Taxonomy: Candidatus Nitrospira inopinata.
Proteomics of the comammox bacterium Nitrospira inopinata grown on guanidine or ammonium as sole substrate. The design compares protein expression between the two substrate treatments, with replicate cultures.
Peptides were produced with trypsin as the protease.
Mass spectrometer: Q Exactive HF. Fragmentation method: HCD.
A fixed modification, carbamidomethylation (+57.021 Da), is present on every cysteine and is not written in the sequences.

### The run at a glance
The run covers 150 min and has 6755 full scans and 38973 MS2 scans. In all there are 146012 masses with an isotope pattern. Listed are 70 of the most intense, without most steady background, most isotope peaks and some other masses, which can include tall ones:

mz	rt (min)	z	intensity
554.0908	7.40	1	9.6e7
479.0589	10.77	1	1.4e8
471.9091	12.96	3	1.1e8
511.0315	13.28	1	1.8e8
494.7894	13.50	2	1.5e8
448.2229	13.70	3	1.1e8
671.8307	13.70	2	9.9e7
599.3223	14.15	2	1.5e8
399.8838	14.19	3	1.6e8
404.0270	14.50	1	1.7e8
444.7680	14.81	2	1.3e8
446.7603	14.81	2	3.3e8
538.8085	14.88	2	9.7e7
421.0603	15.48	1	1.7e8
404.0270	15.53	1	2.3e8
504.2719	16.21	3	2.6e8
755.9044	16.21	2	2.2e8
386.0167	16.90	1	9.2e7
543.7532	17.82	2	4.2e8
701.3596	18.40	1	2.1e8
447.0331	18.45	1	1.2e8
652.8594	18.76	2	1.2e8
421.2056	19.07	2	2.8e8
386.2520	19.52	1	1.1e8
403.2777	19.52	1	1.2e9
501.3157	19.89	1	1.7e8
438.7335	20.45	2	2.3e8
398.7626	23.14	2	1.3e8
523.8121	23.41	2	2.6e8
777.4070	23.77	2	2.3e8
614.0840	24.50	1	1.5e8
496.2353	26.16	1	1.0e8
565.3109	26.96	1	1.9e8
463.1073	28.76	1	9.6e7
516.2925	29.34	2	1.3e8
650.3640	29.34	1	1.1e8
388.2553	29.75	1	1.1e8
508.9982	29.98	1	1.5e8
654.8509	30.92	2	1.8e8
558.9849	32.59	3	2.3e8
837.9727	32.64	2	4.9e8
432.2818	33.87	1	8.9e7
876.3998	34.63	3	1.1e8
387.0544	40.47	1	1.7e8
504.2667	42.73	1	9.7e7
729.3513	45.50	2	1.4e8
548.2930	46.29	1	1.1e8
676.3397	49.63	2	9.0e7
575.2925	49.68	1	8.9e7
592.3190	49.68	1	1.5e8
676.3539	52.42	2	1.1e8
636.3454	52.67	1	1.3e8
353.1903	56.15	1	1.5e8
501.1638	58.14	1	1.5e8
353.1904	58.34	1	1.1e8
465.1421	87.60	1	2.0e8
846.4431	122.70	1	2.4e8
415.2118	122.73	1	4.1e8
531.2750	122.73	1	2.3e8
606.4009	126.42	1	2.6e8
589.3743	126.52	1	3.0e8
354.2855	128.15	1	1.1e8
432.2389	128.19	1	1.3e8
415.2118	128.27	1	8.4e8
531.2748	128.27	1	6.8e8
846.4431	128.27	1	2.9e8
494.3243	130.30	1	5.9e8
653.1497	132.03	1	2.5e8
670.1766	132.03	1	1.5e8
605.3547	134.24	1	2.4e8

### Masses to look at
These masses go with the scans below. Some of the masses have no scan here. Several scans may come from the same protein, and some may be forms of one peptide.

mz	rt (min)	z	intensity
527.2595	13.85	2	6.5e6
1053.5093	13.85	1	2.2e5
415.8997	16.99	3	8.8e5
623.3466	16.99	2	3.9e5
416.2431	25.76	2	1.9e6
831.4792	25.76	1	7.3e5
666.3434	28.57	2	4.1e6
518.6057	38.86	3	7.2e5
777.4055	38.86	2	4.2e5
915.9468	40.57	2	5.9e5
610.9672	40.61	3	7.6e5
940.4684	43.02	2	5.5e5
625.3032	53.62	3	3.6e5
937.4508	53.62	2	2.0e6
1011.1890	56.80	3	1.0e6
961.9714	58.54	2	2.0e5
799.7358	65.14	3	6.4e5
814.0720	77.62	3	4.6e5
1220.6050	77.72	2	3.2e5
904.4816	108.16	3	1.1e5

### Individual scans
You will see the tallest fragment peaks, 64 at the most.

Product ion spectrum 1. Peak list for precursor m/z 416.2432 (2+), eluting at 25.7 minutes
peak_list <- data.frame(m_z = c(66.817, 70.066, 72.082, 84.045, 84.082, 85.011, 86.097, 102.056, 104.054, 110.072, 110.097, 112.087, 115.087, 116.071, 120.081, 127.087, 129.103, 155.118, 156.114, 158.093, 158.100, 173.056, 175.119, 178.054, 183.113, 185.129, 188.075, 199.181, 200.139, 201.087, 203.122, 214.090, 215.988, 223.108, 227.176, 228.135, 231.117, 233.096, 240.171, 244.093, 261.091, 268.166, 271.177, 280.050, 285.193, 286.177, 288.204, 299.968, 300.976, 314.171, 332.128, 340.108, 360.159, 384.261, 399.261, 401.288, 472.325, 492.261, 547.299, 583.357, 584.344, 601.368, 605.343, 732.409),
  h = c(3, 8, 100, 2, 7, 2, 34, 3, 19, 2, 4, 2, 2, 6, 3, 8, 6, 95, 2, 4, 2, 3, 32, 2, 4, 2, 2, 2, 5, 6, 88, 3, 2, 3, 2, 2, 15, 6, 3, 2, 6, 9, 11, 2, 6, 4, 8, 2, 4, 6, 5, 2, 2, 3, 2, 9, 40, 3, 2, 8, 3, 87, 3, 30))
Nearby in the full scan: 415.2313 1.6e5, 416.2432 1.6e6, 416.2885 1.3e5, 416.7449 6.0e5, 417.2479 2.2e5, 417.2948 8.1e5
Candidate: VMEAILR
Estimated probability: 0.99
Other candidates: none
Protein: Putative 3-demethylubiquinone-9 3-O-methyltransferase (NITINOP_1530, A0A0S4KT64, Candidatus Nitrospira)
Ions assigned: 72.082 [V immonium]; 84.045 [E-H2O immonium]; 86.097 [L/I immonium]; 102.056 [E immonium]; 104.054 [M immonium]; 112.087 [R-NH3 immonium]; 158.093 [y1-NH3]; 175.119 [y1]; 185.129 [internal AI]; 199.181 [internal IL-CO]; 201.087 [internal EA]; 203.122 [a2]; 227.176 [internal IL]; 231.117 [b2]; 233.096 [internal ME-CO]; 261.091 [internal ME]; 271.177 [y2-NH3]; 288.204 [y2]; 314.171 [internal EAI]; 332.128 [internal MEA]; 360.159 [b3]; 384.261 [y3-NH3]; 401.288 [y3]; 472.325 [y4]; 583.357 [y5-H2O]; 584.344 [y5-NH3]; 601.368 [y5]; 732.409 [y6]

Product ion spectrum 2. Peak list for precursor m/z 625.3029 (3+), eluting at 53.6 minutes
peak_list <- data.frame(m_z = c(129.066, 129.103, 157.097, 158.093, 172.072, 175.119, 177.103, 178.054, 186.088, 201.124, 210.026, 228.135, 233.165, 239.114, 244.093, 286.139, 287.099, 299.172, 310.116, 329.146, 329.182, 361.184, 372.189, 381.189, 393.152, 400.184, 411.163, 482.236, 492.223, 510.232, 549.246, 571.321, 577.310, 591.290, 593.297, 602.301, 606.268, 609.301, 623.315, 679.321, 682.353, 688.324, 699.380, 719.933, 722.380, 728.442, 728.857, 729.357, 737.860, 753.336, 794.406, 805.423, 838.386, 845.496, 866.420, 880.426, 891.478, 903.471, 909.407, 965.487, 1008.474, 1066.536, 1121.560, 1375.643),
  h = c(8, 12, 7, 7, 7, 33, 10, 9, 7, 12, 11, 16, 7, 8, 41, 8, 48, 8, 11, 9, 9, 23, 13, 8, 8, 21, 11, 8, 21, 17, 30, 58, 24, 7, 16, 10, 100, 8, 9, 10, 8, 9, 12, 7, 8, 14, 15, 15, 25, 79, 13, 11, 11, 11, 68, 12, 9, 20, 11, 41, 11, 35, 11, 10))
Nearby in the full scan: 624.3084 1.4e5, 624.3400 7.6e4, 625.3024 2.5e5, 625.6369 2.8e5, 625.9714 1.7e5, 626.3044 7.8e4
Candidate: (carb)-AGDIVGDHTVLFGGMGER
Estimated probability: 0.85
Other candidates: none
Protein: 4-hydroxy-tetrahydrodipicolinate reductase (dapB, A0A0S4KP47, Candidatus Nitrospira)
Ions assigned: 129.103 [internal VG-CO]; 157.097 [internal VG]; 158.093 [y1-NH3]; 172.072 [b2]; 175.119 [y1]; 201.124 [internal TV]; 239.114 [internal HT]; 286.139 [internal GDI]; 287.099 [b3]; 310.116 [internal GDH]; 361.184 [y3]; 372.189 [a4]; 400.184 [b4]; 411.163 [internal GDHT]; 492.223 [y4]; 549.246 [y5]; 593.297 [y11-H2O++]; 602.301 [y11++]; 606.268 [y6]; 679.321 [y13-H2O++]; 688.324 [y13++]; 728.857 [y14-H2O++]; 729.357 [y14-H2O++ isotope]; 737.860 [y14++]; 753.336 [y7]; 794.406 [y15++]; 866.420 [y8]; 880.426 [y17++]; 909.407 [b9]; 965.487 [y9]; 1008.474 [b10]; 1066.536 [y10]; 1121.560 [b11]; 1375.643 [y13]

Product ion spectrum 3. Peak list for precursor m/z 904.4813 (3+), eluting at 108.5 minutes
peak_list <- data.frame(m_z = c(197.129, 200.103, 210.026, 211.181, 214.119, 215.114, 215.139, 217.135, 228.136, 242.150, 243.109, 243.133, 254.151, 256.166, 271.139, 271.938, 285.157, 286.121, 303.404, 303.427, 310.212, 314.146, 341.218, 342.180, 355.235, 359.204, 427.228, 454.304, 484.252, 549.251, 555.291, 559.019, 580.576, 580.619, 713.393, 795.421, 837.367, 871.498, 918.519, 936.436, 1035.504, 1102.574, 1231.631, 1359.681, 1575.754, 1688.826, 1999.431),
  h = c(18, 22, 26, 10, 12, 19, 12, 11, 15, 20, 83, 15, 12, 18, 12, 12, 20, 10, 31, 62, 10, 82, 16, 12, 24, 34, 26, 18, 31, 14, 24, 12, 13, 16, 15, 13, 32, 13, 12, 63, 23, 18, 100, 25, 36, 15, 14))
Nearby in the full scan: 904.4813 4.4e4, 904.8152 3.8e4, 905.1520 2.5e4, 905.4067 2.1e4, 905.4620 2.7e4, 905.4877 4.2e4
Candidate: (carb)-AQAIGALLELLTDQPVVVCNGFPSR
Estimated probability: 0.85
Other candidates: none
Protein: Sulfopyruvate decarboxylase subunit beta (comE, A0A0S4KLI6, Candidatus Nitrospira)
Ions assigned: 197.129 [internal PV]; 200.103 [internal QA]; 215.114 [a2]; 215.139 [internal LT]; 242.150 [internal AIG]; 243.109 [b2]; 243.133 [internal LE]; 314.146 [b3]; 342.180 [y3-NH3]; 355.235 [internal IGAL]; 359.204 [y3]; 427.228 [b4]; 484.252 [b5]; 555.291 [b6]; 837.367 [y7]; 936.436 [y8]; 1035.504 [y9]; 1231.631 [y11]; 1359.681 [y12]; 1575.754 [y14]

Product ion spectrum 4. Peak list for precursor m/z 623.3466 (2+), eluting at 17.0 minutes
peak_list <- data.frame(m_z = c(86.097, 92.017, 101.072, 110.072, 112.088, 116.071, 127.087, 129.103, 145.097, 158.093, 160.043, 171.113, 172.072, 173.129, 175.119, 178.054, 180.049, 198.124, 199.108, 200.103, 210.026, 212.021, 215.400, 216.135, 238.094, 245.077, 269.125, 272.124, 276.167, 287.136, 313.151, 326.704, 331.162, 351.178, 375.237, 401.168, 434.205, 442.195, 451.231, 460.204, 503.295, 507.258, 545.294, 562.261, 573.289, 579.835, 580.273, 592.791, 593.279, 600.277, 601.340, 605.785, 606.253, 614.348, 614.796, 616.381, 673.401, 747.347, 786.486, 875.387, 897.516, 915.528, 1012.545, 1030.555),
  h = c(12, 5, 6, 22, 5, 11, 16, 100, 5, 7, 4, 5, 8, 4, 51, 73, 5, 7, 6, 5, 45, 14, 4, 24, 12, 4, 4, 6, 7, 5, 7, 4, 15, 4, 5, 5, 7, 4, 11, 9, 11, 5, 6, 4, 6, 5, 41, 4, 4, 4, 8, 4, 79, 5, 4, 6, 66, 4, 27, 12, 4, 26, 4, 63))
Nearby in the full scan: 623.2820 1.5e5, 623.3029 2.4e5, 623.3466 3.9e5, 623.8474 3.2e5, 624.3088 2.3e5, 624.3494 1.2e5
Candidate: SKDEIGIQTVR
Estimated probability: 0.99
Other candidates: none
Protein: 4-hydroxy-tetrahydrodipicolinate reductase (dapB, A0A0S4KP47, Candidatus Nitrospira)
Ions assigned: 86.097 [L/I immonium]; 101.072 [Q immonium]; 112.088 [R-NH3 immonium]; 158.093 [y1-NH3]; 175.119 [y1]; 198.124 [b2-H2O]; 199.108 [b2-NH3]; 216.135 [b2]; 313.151 [b3-H2O]; 331.162 [b3]; 375.237 [y3]; 442.195 [b4-H2O]; 460.204 [b4]; 503.295 [y4]; 545.294 [a5]; 573.289 [b5]; 579.835 [y10++]; 616.381 [y5]; 673.401 [y6]; 786.486 [y7]; 897.516 [y8-H2O]; 915.528 [y8]; 1012.545 [y9-H2O]; 1030.555 [y9]

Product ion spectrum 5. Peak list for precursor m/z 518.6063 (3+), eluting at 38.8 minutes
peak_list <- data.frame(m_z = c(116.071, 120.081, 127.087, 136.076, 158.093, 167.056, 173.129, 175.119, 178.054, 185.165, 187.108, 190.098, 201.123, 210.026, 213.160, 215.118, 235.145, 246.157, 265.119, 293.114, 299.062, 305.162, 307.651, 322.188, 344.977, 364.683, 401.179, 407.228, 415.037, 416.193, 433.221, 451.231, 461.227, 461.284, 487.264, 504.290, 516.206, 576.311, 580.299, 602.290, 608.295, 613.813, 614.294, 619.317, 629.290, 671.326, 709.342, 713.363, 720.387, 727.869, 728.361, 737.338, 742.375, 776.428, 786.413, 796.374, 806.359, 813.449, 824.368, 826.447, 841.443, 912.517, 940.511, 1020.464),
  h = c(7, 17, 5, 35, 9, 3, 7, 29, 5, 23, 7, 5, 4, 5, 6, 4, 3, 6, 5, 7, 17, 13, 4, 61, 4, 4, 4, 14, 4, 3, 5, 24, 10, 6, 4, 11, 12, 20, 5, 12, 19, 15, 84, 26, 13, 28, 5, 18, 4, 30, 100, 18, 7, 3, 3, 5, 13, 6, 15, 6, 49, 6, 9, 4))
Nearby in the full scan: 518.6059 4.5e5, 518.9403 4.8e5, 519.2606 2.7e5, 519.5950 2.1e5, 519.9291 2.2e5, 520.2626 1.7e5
Candidate: VLDREDLVYEFR
Estimated probability: 0.99
Other candidates: none
Protein: Sulfopyruvate decarboxylase subunit beta (comE, A0A0S4KLI6, Candidatus Nitrospira)
Ions assigned: 120.081 [F immonium]; 136.076 [Y immonium]; 158.093 [y1-NH3]; 175.119 [y1]; 185.165 [a2]; 213.160 [b2]; 265.119 [internal YE-CO]; 293.114 [internal YE]; 305.162 [y2-NH3]; 307.651 [y4++]; 322.188 [y2]; 364.683 [b6++]; 401.179 [internal DRE]; 433.221 [y3-H2O]; 451.231 [y3]; 516.206 [internal DRED]; 608.295 [b10-NH3++]; 613.813 [y9++]; 614.294 [y4]; 671.326 [y10++]; 713.363 [y5]; 727.869 [y11++]; 728.361 [b6]; 813.449 [a7]; 826.447 [y6]; 841.443 [b7]; 912.517 [a8]; 940.511 [b8]

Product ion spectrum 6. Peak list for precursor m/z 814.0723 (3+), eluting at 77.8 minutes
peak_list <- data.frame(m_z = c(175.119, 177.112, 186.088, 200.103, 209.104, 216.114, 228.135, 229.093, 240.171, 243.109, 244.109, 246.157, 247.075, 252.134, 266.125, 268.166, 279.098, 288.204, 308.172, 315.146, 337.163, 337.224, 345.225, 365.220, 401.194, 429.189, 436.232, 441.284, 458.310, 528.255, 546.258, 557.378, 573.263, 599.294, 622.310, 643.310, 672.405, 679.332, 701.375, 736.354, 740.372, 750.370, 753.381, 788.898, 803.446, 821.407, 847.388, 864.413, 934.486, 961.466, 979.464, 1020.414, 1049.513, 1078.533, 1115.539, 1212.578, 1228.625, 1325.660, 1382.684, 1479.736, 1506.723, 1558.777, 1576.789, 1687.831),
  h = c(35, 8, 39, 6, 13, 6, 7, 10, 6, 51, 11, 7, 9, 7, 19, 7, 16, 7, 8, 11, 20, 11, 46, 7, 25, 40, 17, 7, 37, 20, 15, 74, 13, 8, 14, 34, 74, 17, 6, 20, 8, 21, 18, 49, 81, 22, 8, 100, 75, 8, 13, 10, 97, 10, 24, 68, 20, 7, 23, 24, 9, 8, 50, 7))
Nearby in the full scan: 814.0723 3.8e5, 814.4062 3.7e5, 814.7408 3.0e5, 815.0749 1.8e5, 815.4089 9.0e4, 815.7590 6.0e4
Candidate: (carb)-AAGWVAHQPPGLYDMMDVLGIR
Estimated probability: 0.90
Other candidates: none
Protein: 4-hydroxy-tetrahydrodipicolinate reductase (dapB, A0A0S4KP47, Candidatus Nitrospira)
Ions assigned: 175.119 [y1]; 186.088 [b2]; 209.104 [internal AH]; 216.114 [internal GW-CO]; 243.109 [b3]; 244.109 [internal GW]; 247.075 [internal DM]; 252.134 [internal PPG]; 266.125 [internal HQ]; 268.166 [internal PGL]; 279.098 [internal YD]; 288.204 [y2]; 308.172 [internal VAH]; 315.146 [internal AGW]; 337.163 [internal AHQ]; 345.225 [y3]; 365.220 [internal PPGL]; 401.194 [a4]; 429.189 [b4]; 436.232 [internal VAHQ]; 441.284 [y4-NH3]; 458.310 [y4]; 528.255 [b5]; 546.258 [internal PGLYD]; 557.378 [y5]; 599.294 [b6]; 643.310 [internal PPGLYD]; 672.405 [y6]; 736.354 [b7]; 740.372 [y13++]; 788.898 [y14++]; 803.446 [y7]; 847.388 [b8-NH3]; 864.413 [b8]; 934.486 [y8]; 961.466 [b9]; 1049.513 [y9]; 1115.539 [b11]; 1212.578 [y10]; 1228.625 [b12]; 1325.660 [y11]; 1382.684 [y12]; 1479.736 [y13]; 1506.723 [b14]; 1558.777 [y14-H2O]; 1576.789 [y14]; 1687.831 [y15-NH3]

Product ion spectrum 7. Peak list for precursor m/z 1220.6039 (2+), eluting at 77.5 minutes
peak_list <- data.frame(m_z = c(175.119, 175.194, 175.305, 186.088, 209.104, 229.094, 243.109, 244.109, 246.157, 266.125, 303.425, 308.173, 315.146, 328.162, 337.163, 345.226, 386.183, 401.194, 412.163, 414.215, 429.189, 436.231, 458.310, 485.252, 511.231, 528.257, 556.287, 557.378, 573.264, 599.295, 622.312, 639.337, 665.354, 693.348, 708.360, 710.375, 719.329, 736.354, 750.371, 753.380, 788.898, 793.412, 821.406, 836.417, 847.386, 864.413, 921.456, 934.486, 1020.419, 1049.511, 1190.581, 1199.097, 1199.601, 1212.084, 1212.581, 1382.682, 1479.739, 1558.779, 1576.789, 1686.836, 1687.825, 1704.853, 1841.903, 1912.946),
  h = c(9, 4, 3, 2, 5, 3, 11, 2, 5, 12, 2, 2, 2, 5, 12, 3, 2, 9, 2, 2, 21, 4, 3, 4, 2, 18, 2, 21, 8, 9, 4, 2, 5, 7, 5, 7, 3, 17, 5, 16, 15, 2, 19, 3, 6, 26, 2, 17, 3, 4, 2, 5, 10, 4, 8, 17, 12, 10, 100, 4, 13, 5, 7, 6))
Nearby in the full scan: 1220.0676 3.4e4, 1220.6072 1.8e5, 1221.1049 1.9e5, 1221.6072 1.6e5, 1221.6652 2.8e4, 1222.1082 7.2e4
The same neutral mass as scan 6, in a different charge state and at about the same time. Recurring here: scan 6's y5, y8, y9, y10, y12, y13, y14 and y14++.
Candidate: (carb)-AAGWVAHQPPGLYDMMDVLGIR
Estimated probability: 0.90
Other candidates: none
Protein: 4-hydroxy-tetrahydrodipicolinate reductase (dapB, A0A0S4KP47, Candidatus Nitrospira)
Ions assigned: 175.119 [y1]; 186.088 [b2]; 209.104 [internal AH]; 243.109 [b3]; 244.109 [internal GW]; 266.125 [internal HQ]; 308.173 [internal VAH]; 315.146 [internal AGW]; 337.163 [internal AHQ]; 345.226 [y3]; 401.194 [a4]; 414.215 [internal AGWV]; 429.189 [b4]; 436.231 [internal VAHQ]; 458.310 [y4]; 528.257 [b5]; 557.378 [y5]; 599.295 [b6]; 708.360 [a7]; 736.354 [b7]; 788.898 [y14++]; 836.417 [a8]; 847.386 [b8-NH3]; 864.413 [b8]; 921.456 [y16++]; 934.486 [y8]; 1049.511 [y9]; 1212.084 [p-NH3++]; 1212.581 [y10]; 1382.682 [y12]; 1479.739 [y13]; 1558.779 [y14-H2O]; 1576.789 [y14]; 1686.836 [y15-H2O]; 1687.825 [y15-NH3]; 1704.853 [y15]; 1841.903 [y16]; 1912.946 [y17]

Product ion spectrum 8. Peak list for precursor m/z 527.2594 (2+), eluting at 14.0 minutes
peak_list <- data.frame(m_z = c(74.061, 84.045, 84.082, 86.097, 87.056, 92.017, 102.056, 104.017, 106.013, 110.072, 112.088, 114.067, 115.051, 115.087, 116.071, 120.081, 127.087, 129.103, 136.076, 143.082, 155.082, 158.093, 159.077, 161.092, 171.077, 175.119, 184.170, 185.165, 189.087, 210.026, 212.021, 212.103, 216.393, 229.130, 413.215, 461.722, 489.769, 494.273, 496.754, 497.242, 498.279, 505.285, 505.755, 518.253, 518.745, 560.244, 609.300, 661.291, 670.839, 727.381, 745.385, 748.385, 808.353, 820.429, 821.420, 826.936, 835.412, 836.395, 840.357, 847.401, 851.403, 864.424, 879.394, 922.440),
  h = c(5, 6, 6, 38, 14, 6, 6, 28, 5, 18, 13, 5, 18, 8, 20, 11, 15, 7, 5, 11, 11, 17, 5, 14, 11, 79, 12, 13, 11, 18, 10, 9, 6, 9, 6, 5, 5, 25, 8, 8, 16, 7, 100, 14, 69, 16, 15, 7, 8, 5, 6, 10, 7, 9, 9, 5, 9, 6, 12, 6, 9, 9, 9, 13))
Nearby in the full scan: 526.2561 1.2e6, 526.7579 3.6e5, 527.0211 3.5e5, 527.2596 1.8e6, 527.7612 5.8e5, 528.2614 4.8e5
Candidate: (carb)-ASSRDTFAR
Estimated probability: 0.85
Other candidates: none
Protein: 4-hydroxy-tetrahydrodipicolinate reductase (dapB, A0A0S4KP47, Candidatus Nitrospira)
Ions assigned: 74.061 [T immonium]; 87.056 [a1]; 112.088 [R-NH3 immonium]; 115.051 [b1]; 120.081 [F immonium]; 158.093 [y1-NH3]; 175.119 [y1]; 229.130 [y2-NH3]; 461.722 [y8-NH3++]; 494.273 [y4]; 518.253 [p-H2O++]; 518.745 [p-NH3++]; 560.244 [b5]; 609.300 [y5]; 661.291 [b6]; 808.353 [b7]; 835.412 [y7-NH3]; 851.403 [a8]; 879.394 [b8]; 922.440 [y8-NH3]

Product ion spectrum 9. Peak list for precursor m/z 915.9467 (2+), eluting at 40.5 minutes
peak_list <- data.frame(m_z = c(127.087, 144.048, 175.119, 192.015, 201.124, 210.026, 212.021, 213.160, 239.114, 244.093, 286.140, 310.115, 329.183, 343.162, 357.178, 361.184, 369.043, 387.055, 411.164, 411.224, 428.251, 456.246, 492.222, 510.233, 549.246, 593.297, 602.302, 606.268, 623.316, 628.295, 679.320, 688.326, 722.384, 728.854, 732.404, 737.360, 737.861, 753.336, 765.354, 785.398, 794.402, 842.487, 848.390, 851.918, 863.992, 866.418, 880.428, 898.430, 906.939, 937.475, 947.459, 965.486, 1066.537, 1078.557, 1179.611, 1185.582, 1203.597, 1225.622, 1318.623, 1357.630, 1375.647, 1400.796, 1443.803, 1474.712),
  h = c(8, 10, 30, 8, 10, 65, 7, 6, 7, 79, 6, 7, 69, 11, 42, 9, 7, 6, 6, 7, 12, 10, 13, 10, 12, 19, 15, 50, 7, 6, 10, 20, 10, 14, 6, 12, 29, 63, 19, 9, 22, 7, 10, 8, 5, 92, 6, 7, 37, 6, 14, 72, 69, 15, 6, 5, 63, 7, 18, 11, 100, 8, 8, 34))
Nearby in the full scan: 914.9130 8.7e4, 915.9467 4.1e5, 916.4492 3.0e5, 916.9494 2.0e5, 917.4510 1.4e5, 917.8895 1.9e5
Relative to scan 2, the neutral mass is about 43.01 Da lighter. Recurring here: scan 2's y8, y10, y11++, y13, y13++, y14++, y15++ and y17++. Moved by the same mass: that scan's b3 to 244.093, b4 to 357.178, b11 to 1078.557.
Candidate: AGDIVGDHTVLFGGMGER
Estimated probability: 0.99
Other candidates: none
Protein: 4-hydroxy-tetrahydrodipicolinate reductase (dapB, A0A0S4KP47, Candidatus Nitrospira)
Ions assigned: 175.119 [y1]; 201.124 [internal TV]; 213.160 [internal IV]; 239.114 [internal HT]; 244.093 [b3]; 286.140 [internal GDI]; 310.115 [internal GDH]; 329.183 [a4]; 357.178 [b4]; 361.184 [y3]; 411.164 [internal GDHT]; 428.251 [a5]; 456.246 [b5]; 492.222 [y4]; 549.246 [y5]; 593.297 [y11-H2O++]; 602.302 [y11++]; 606.268 [y6]; 628.295 [b7]; 679.320 [y13-H2O++]; 688.326 [y13++]; 728.854 [y14-H2O++]; 737.360 [a8]; 737.861 [y14++]; 753.336 [y7]; 765.354 [b8]; 785.398 [y15-H2O++]; 794.402 [y15++]; 848.390 [b9-H2O]; 851.918 [y16++]; 866.418 [y8]; 880.428 [y17++]; 906.939 [p-H2O++]; 947.459 [b10-H2O]; 1066.537 [y10]; 1078.557 [b11]; 1185.582 [y11-H2O]; 1203.597 [y11]; 1225.622 [b12]; 1318.623 [y12]; 1357.630 [y13-H2O]; 1375.647 [y13]; 1474.712 [y14]

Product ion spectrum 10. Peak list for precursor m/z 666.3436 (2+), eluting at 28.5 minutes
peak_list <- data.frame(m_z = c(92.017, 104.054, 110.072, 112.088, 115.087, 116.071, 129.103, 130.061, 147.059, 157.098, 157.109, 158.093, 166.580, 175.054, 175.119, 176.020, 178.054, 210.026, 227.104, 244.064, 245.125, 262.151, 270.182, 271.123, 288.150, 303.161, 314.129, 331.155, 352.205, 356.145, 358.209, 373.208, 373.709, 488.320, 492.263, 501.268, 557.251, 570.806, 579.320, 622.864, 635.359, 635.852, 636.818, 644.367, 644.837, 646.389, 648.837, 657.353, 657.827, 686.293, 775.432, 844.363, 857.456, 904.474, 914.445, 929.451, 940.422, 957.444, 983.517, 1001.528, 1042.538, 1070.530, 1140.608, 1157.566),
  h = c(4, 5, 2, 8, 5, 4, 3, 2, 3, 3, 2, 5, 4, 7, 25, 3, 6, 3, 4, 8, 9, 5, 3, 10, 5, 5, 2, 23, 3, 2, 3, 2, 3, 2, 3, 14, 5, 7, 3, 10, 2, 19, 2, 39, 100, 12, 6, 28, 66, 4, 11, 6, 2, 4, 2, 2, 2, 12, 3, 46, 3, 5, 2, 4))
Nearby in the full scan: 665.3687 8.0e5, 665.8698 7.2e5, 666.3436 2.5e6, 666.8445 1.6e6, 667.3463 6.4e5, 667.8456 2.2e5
Candidate: (carb)-MRPEEGTLISR
Estimated probability: 0.90
Other candidates: none
Protein: Sulfopyruvate decarboxylase subunit beta (comE, A0A0S4KLI6, Candidatus Nitrospira)
Ions assigned: 104.054 [M immonium]; 112.088 [R-NH3 immonium]; 147.059 [a1]; 157.109 [y1-H2O]; 158.093 [y1-NH3]; 175.054 [b1]; 175.119 [y1]; 227.104 [internal PE]; 245.125 [y2-NH3]; 262.151 [y2]; 303.161 [a2]; 314.129 [b2-NH3]; 331.155 [b2]; 356.145 [internal PEE]; 358.209 [y3-NH3]; 488.320 [y4]; 492.263 [y9-H2O++]; 501.268 [y9++]; 557.251 [b4]; 570.806 [y10-NH3++]; 579.320 [y10++]; 646.389 [y6]; 657.827 [p-NH3++]; 686.293 [b5]; 775.432 [y7]; 844.363 [b7]; 904.474 [y8]; 929.451 [a8]; 940.422 [b8-NH3]; 957.444 [b8]; 983.517 [y9-H2O]; 1001.528 [y9]; 1042.538 [a9]; 1070.530 [b9]; 1140.608 [y10-NH3]; 1157.566 [b10]

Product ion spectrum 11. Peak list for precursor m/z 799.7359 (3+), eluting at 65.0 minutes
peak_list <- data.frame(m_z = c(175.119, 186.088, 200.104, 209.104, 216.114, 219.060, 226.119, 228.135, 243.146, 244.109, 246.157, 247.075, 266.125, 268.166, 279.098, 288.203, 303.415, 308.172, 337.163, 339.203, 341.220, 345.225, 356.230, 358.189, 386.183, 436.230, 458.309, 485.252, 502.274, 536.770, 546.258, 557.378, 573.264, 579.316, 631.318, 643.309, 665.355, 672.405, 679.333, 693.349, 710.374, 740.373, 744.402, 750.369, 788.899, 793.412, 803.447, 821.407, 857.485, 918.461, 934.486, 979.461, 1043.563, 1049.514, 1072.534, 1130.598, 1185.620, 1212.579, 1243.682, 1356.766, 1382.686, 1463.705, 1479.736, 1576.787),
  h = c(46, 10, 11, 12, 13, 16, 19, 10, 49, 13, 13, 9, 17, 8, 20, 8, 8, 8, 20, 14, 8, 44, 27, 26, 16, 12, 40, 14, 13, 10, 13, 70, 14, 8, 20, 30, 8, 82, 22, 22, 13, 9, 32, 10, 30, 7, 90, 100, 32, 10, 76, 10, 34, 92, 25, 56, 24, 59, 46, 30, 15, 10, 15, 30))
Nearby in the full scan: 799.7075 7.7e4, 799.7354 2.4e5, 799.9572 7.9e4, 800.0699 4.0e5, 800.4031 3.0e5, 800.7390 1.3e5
Relative to scan 7, this peptide measures about 43.01 Da lighter. Shared peaks include scan 7's y5, y8, y9, y10, y12, y13, y14 and y14++. Moved by the same mass: scan 7's b3 to 200.104, b4 to 386.183, b5 to 485.252, b7 to 693.349, b8 to 821.407.
Candidate: AAGWVAHQPPGLYDMMDVLGIR
Estimated probability: 0.99
Other candidates: none
Protein: 4-hydroxy-tetrahydrodipicolinate reductase (dapB, A0A0S4KP47, Candidatus Nitrospira)
Ions assigned: 175.119 [y1]; 200.104 [b3]; 209.104 [internal AH]; 216.114 [internal GW-CO]; 226.119 [internal QP]; 244.109 [internal GW]; 247.075 [internal DM]; 266.125 [internal HQ]; 268.166 [internal PGL]; 279.098 [internal YD]; 288.203 [y2]; 308.172 [internal VAH]; 337.163 [internal AHQ]; 345.225 [y3]; 358.189 [a4]; 386.183 [b4]; 436.230 [internal VAHQ]; 458.309 [y4]; 485.252 [b5]; 536.770 [b11++]; 546.258 [internal PGLYD]; 557.378 [y5]; 643.309 [internal PPGLYD]; 665.355 [a7]; 672.405 [y6]; 693.349 [b7]; 740.373 [y13++]; 788.899 [y14++]; 793.412 [a8]; 803.447 [y7]; 821.407 [b8]; 918.461 [b9]; 934.486 [y8]; 1049.514 [y9]; 1072.534 [b11]; 1185.620 [b12]; 1212.579 [y10]; 1382.686 [y12]; 1463.705 [b14]; 1479.736 [y13]; 1576.787 [y14]

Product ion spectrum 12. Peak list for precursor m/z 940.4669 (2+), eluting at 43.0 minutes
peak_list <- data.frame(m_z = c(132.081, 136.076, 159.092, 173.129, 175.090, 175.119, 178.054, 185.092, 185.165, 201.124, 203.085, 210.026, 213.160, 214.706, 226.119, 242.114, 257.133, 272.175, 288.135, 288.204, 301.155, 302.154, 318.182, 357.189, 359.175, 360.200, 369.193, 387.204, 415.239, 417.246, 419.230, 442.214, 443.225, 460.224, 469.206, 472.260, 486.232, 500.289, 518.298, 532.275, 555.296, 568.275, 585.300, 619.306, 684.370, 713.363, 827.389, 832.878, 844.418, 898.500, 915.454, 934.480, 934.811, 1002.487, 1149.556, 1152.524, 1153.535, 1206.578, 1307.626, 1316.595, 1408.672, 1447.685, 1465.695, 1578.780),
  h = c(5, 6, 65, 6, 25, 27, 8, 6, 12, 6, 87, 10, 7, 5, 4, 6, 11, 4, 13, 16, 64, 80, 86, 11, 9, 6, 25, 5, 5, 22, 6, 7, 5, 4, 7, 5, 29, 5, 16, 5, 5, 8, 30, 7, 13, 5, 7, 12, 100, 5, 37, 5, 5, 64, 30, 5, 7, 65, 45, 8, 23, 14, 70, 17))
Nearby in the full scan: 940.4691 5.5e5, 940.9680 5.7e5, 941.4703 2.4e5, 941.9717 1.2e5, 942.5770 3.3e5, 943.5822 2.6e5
Candidate: AMVIGTTGFSAPQSDELR
Estimated probability: 0.99
Other candidates: none
Protein: 4-hydroxy-tetrahydrodipicolinate reductase (dapB, A0A0S4KP47, Candidatus Nitrospira)
Ions assigned: 175.090 [a2]; 175.119 [y1]; 185.165 [internal VI-CO]; 203.085 [b2]; 213.160 [internal VI]; 226.119 [internal PQ]; 288.204 [y2]; 302.154 [b3]; 415.239 [b4]; 417.246 [y3]; 472.260 [b5]; 532.275 [y4]; 555.296 [b6-H2O]; 619.306 [y5]; 713.363 [b8-H2O]; 827.389 [y7-NH3]; 844.418 [y7]; 915.454 [y8]; 1002.487 [y9]; 1149.556 [y10]; 1206.578 [y11]; 1307.626 [y12]; 1408.672 [y13]; 1447.685 [y14-H2O]; 1465.695 [y14]; 1578.780 [y15]

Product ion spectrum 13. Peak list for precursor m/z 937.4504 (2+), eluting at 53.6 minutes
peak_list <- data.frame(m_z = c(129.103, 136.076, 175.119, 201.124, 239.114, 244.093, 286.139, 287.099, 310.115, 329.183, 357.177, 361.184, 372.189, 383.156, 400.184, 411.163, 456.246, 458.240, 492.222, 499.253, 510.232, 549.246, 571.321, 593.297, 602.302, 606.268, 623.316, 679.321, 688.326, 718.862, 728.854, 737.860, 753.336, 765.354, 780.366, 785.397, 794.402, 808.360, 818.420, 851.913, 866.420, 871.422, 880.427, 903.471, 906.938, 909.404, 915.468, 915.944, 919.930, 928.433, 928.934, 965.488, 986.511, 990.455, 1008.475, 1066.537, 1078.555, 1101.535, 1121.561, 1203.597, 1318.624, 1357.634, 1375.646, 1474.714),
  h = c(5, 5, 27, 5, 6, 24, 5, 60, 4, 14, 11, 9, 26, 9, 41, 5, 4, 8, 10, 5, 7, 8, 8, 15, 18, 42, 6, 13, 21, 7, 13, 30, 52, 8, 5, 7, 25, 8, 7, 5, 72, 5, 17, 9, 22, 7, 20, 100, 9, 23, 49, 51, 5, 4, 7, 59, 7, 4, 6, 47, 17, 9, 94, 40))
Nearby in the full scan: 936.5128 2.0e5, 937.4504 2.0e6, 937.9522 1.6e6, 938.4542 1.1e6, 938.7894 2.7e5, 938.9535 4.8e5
Same neutral mass as scan 2, in a different charge state and at about the same time. Shared peaks include scan 2's y9, y10, y11++, y13, y13++, y14++, y15++ and y17++.
Candidate: (carb)-AGDIVGDHTVLFGGMGER
Estimated probability: 0.85
Other candidates: none
Protein: 4-hydroxy-tetrahydrodipicolinate reductase (dapB, A0A0S4KP47, Candidatus Nitrospira)
Ions assigned: 175.119 [y1]; 201.124 [internal TV]; 239.114 [internal HT]; 286.139 [internal GDI]; 287.099 [b3]; 310.115 [internal GDH]; 361.184 [y3]; 372.189 [a4]; 400.184 [b4]; 411.163 [internal GDHT]; 492.222 [y4]; 499.253 [b5]; 549.246 [y5]; 593.297 [y11-H2O++]; 602.302 [y11++]; 606.268 [y6]; 679.321 [y13-H2O++]; 688.326 [y13++]; 728.854 [y14-H2O++]; 737.860 [y14++]; 753.336 [y7]; 780.366 [a8]; 785.397 [y15-H2O++]; 794.402 [y15++]; 808.360 [b8]; 851.913 [y16++]; 866.420 [y8]; 871.422 [y17-H2O++]; 880.427 [y17++]; 909.404 [b9]; 928.934 [p-NH3++]; 965.488 [y9]; 1008.475 [b10]; 1066.537 [y10]; 1121.561 [b11]; 1203.597 [y11]; 1318.624 [y12]; 1357.634 [y13-H2O]; 1375.646 [y13]; 1474.714 [y14]

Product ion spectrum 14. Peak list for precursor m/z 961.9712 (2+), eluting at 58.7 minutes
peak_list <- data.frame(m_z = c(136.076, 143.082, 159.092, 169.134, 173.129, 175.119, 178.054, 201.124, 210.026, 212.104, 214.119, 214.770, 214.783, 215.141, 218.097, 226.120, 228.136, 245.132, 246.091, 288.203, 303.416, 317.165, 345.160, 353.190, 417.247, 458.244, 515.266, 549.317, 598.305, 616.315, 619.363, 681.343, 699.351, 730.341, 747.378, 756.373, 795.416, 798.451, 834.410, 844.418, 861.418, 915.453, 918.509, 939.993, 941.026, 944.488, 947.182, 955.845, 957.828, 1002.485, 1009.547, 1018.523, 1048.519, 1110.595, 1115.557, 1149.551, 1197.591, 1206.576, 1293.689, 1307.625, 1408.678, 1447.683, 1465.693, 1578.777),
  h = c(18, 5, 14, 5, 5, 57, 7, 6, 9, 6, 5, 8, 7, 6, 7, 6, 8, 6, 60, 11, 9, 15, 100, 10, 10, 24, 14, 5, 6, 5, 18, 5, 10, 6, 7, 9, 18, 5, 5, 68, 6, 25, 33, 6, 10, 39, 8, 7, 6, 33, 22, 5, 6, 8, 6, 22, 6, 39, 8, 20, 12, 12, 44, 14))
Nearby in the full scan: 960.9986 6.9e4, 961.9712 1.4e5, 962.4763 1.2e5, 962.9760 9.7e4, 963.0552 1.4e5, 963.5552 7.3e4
Relative to scan 12, this peptide measures about 43.01 Da heavier. Recurring here: scan 12's y8, y9, y10, y11, y12, y13, y14 and y15. Shifted by that mass: that scan's b2 to 246.091, b3 to 345.160, b4 to 458.244, b5 to 515.266.
Candidate: (carb)-AMVIGTTGFSAPQSDELR
Estimated probability: 0.85
Other candidates: none
Protein: 4-hydroxy-tetrahydrodipicolinate reductase (dapB, A0A0S4KP47, Candidatus Nitrospira)
Ions assigned: 175.119 [y1]; 218.097 [a2]; 226.120 [internal PQ]; 246.091 [b2]; 288.203 [y2]; 317.165 [a3]; 345.160 [b3]; 417.247 [y3]; 458.244 [b4]; 515.266 [b5]; 598.305 [b6-H2O]; 616.315 [b6]; 699.351 [b7-H2O]; 730.341 [y6-NH3]; 756.373 [b8-H2O]; 844.418 [y7]; 915.453 [y8]; 1002.485 [y9]; 1149.551 [y10]; 1206.576 [y11]; 1307.625 [y12]; 1408.678 [y13]; 1447.683 [y14-H2O]; 1465.693 [y14]; 1578.777 [y15]

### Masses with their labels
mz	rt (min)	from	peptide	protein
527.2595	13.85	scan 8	(carb)-ASSRDTFAR	dapB
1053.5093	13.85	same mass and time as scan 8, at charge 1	(carb)-ASSRDTFAR	dapB
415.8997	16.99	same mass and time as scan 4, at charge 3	SKDEIGIQTVR	dapB
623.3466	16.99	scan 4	SKDEIGIQTVR	dapB
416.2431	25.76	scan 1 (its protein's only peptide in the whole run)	VMEAILR	Putative 3-demethylubiquinone-9 3-O-methyltransferase (A0A0S4KT64) (rests on one peptide)
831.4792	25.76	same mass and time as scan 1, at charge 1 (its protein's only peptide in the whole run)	VMEAILR	Putative 3-demethylubiquinone-9 3-O-methyltransferase (A0A0S4KT64) (rests on one peptide)
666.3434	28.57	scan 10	(carb)-MRPEEGTLISR	comE
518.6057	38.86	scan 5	VLDREDLVYEFR	comE
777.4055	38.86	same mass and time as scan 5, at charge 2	VLDREDLVYEFR	comE
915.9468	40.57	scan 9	AGDIVGDHTVLFGGMGER	dapB
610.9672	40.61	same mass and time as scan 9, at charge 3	AGDIVGDHTVLFGGMGER	dapB
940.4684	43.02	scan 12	AMVIGTTGFSAPQSDELR	dapB
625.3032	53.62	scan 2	(carb)-AGDIVGDHTVLFGGMGER	dapB
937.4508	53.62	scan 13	(carb)-AGDIVGDHTVLFGGMGER	dapB
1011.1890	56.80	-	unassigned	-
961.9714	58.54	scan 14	(carb)-AMVIGTTGFSAPQSDELR	dapB
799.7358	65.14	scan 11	AAGWVAHQPPGLYDMMDVLGIR	dapB
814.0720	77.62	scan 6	(carb)-AAGWVAHQPPGLYDMMDVLGIR	dapB
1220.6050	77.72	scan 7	(carb)-AAGWVAHQPPGLYDMMDVLGIR	dapB
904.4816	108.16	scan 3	(carb)-AQAIGALLELLTDQPVVVCNGFPSR	comE

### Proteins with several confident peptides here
- Scans 2, 4, 6, 7, 8, 9, 11, 12, 13 and 14: 5 peptides of 4-hydroxy-tetrahydrodipicolinate reductase (dapB, A0A0S4KP47, Candidatus Nitrospira). These scans cover residues 94-111, 198-226, 233-241 and 246-267 of its 267 residues.
- Scans 3, 5 and 10: 3 peptides of Sulfopyruvate decarboxylase subunit beta (comE, A0A0S4KLI6, Candidatus Nitrospira). These scans cover residues 1-36 and 140-151 of its 192 residues.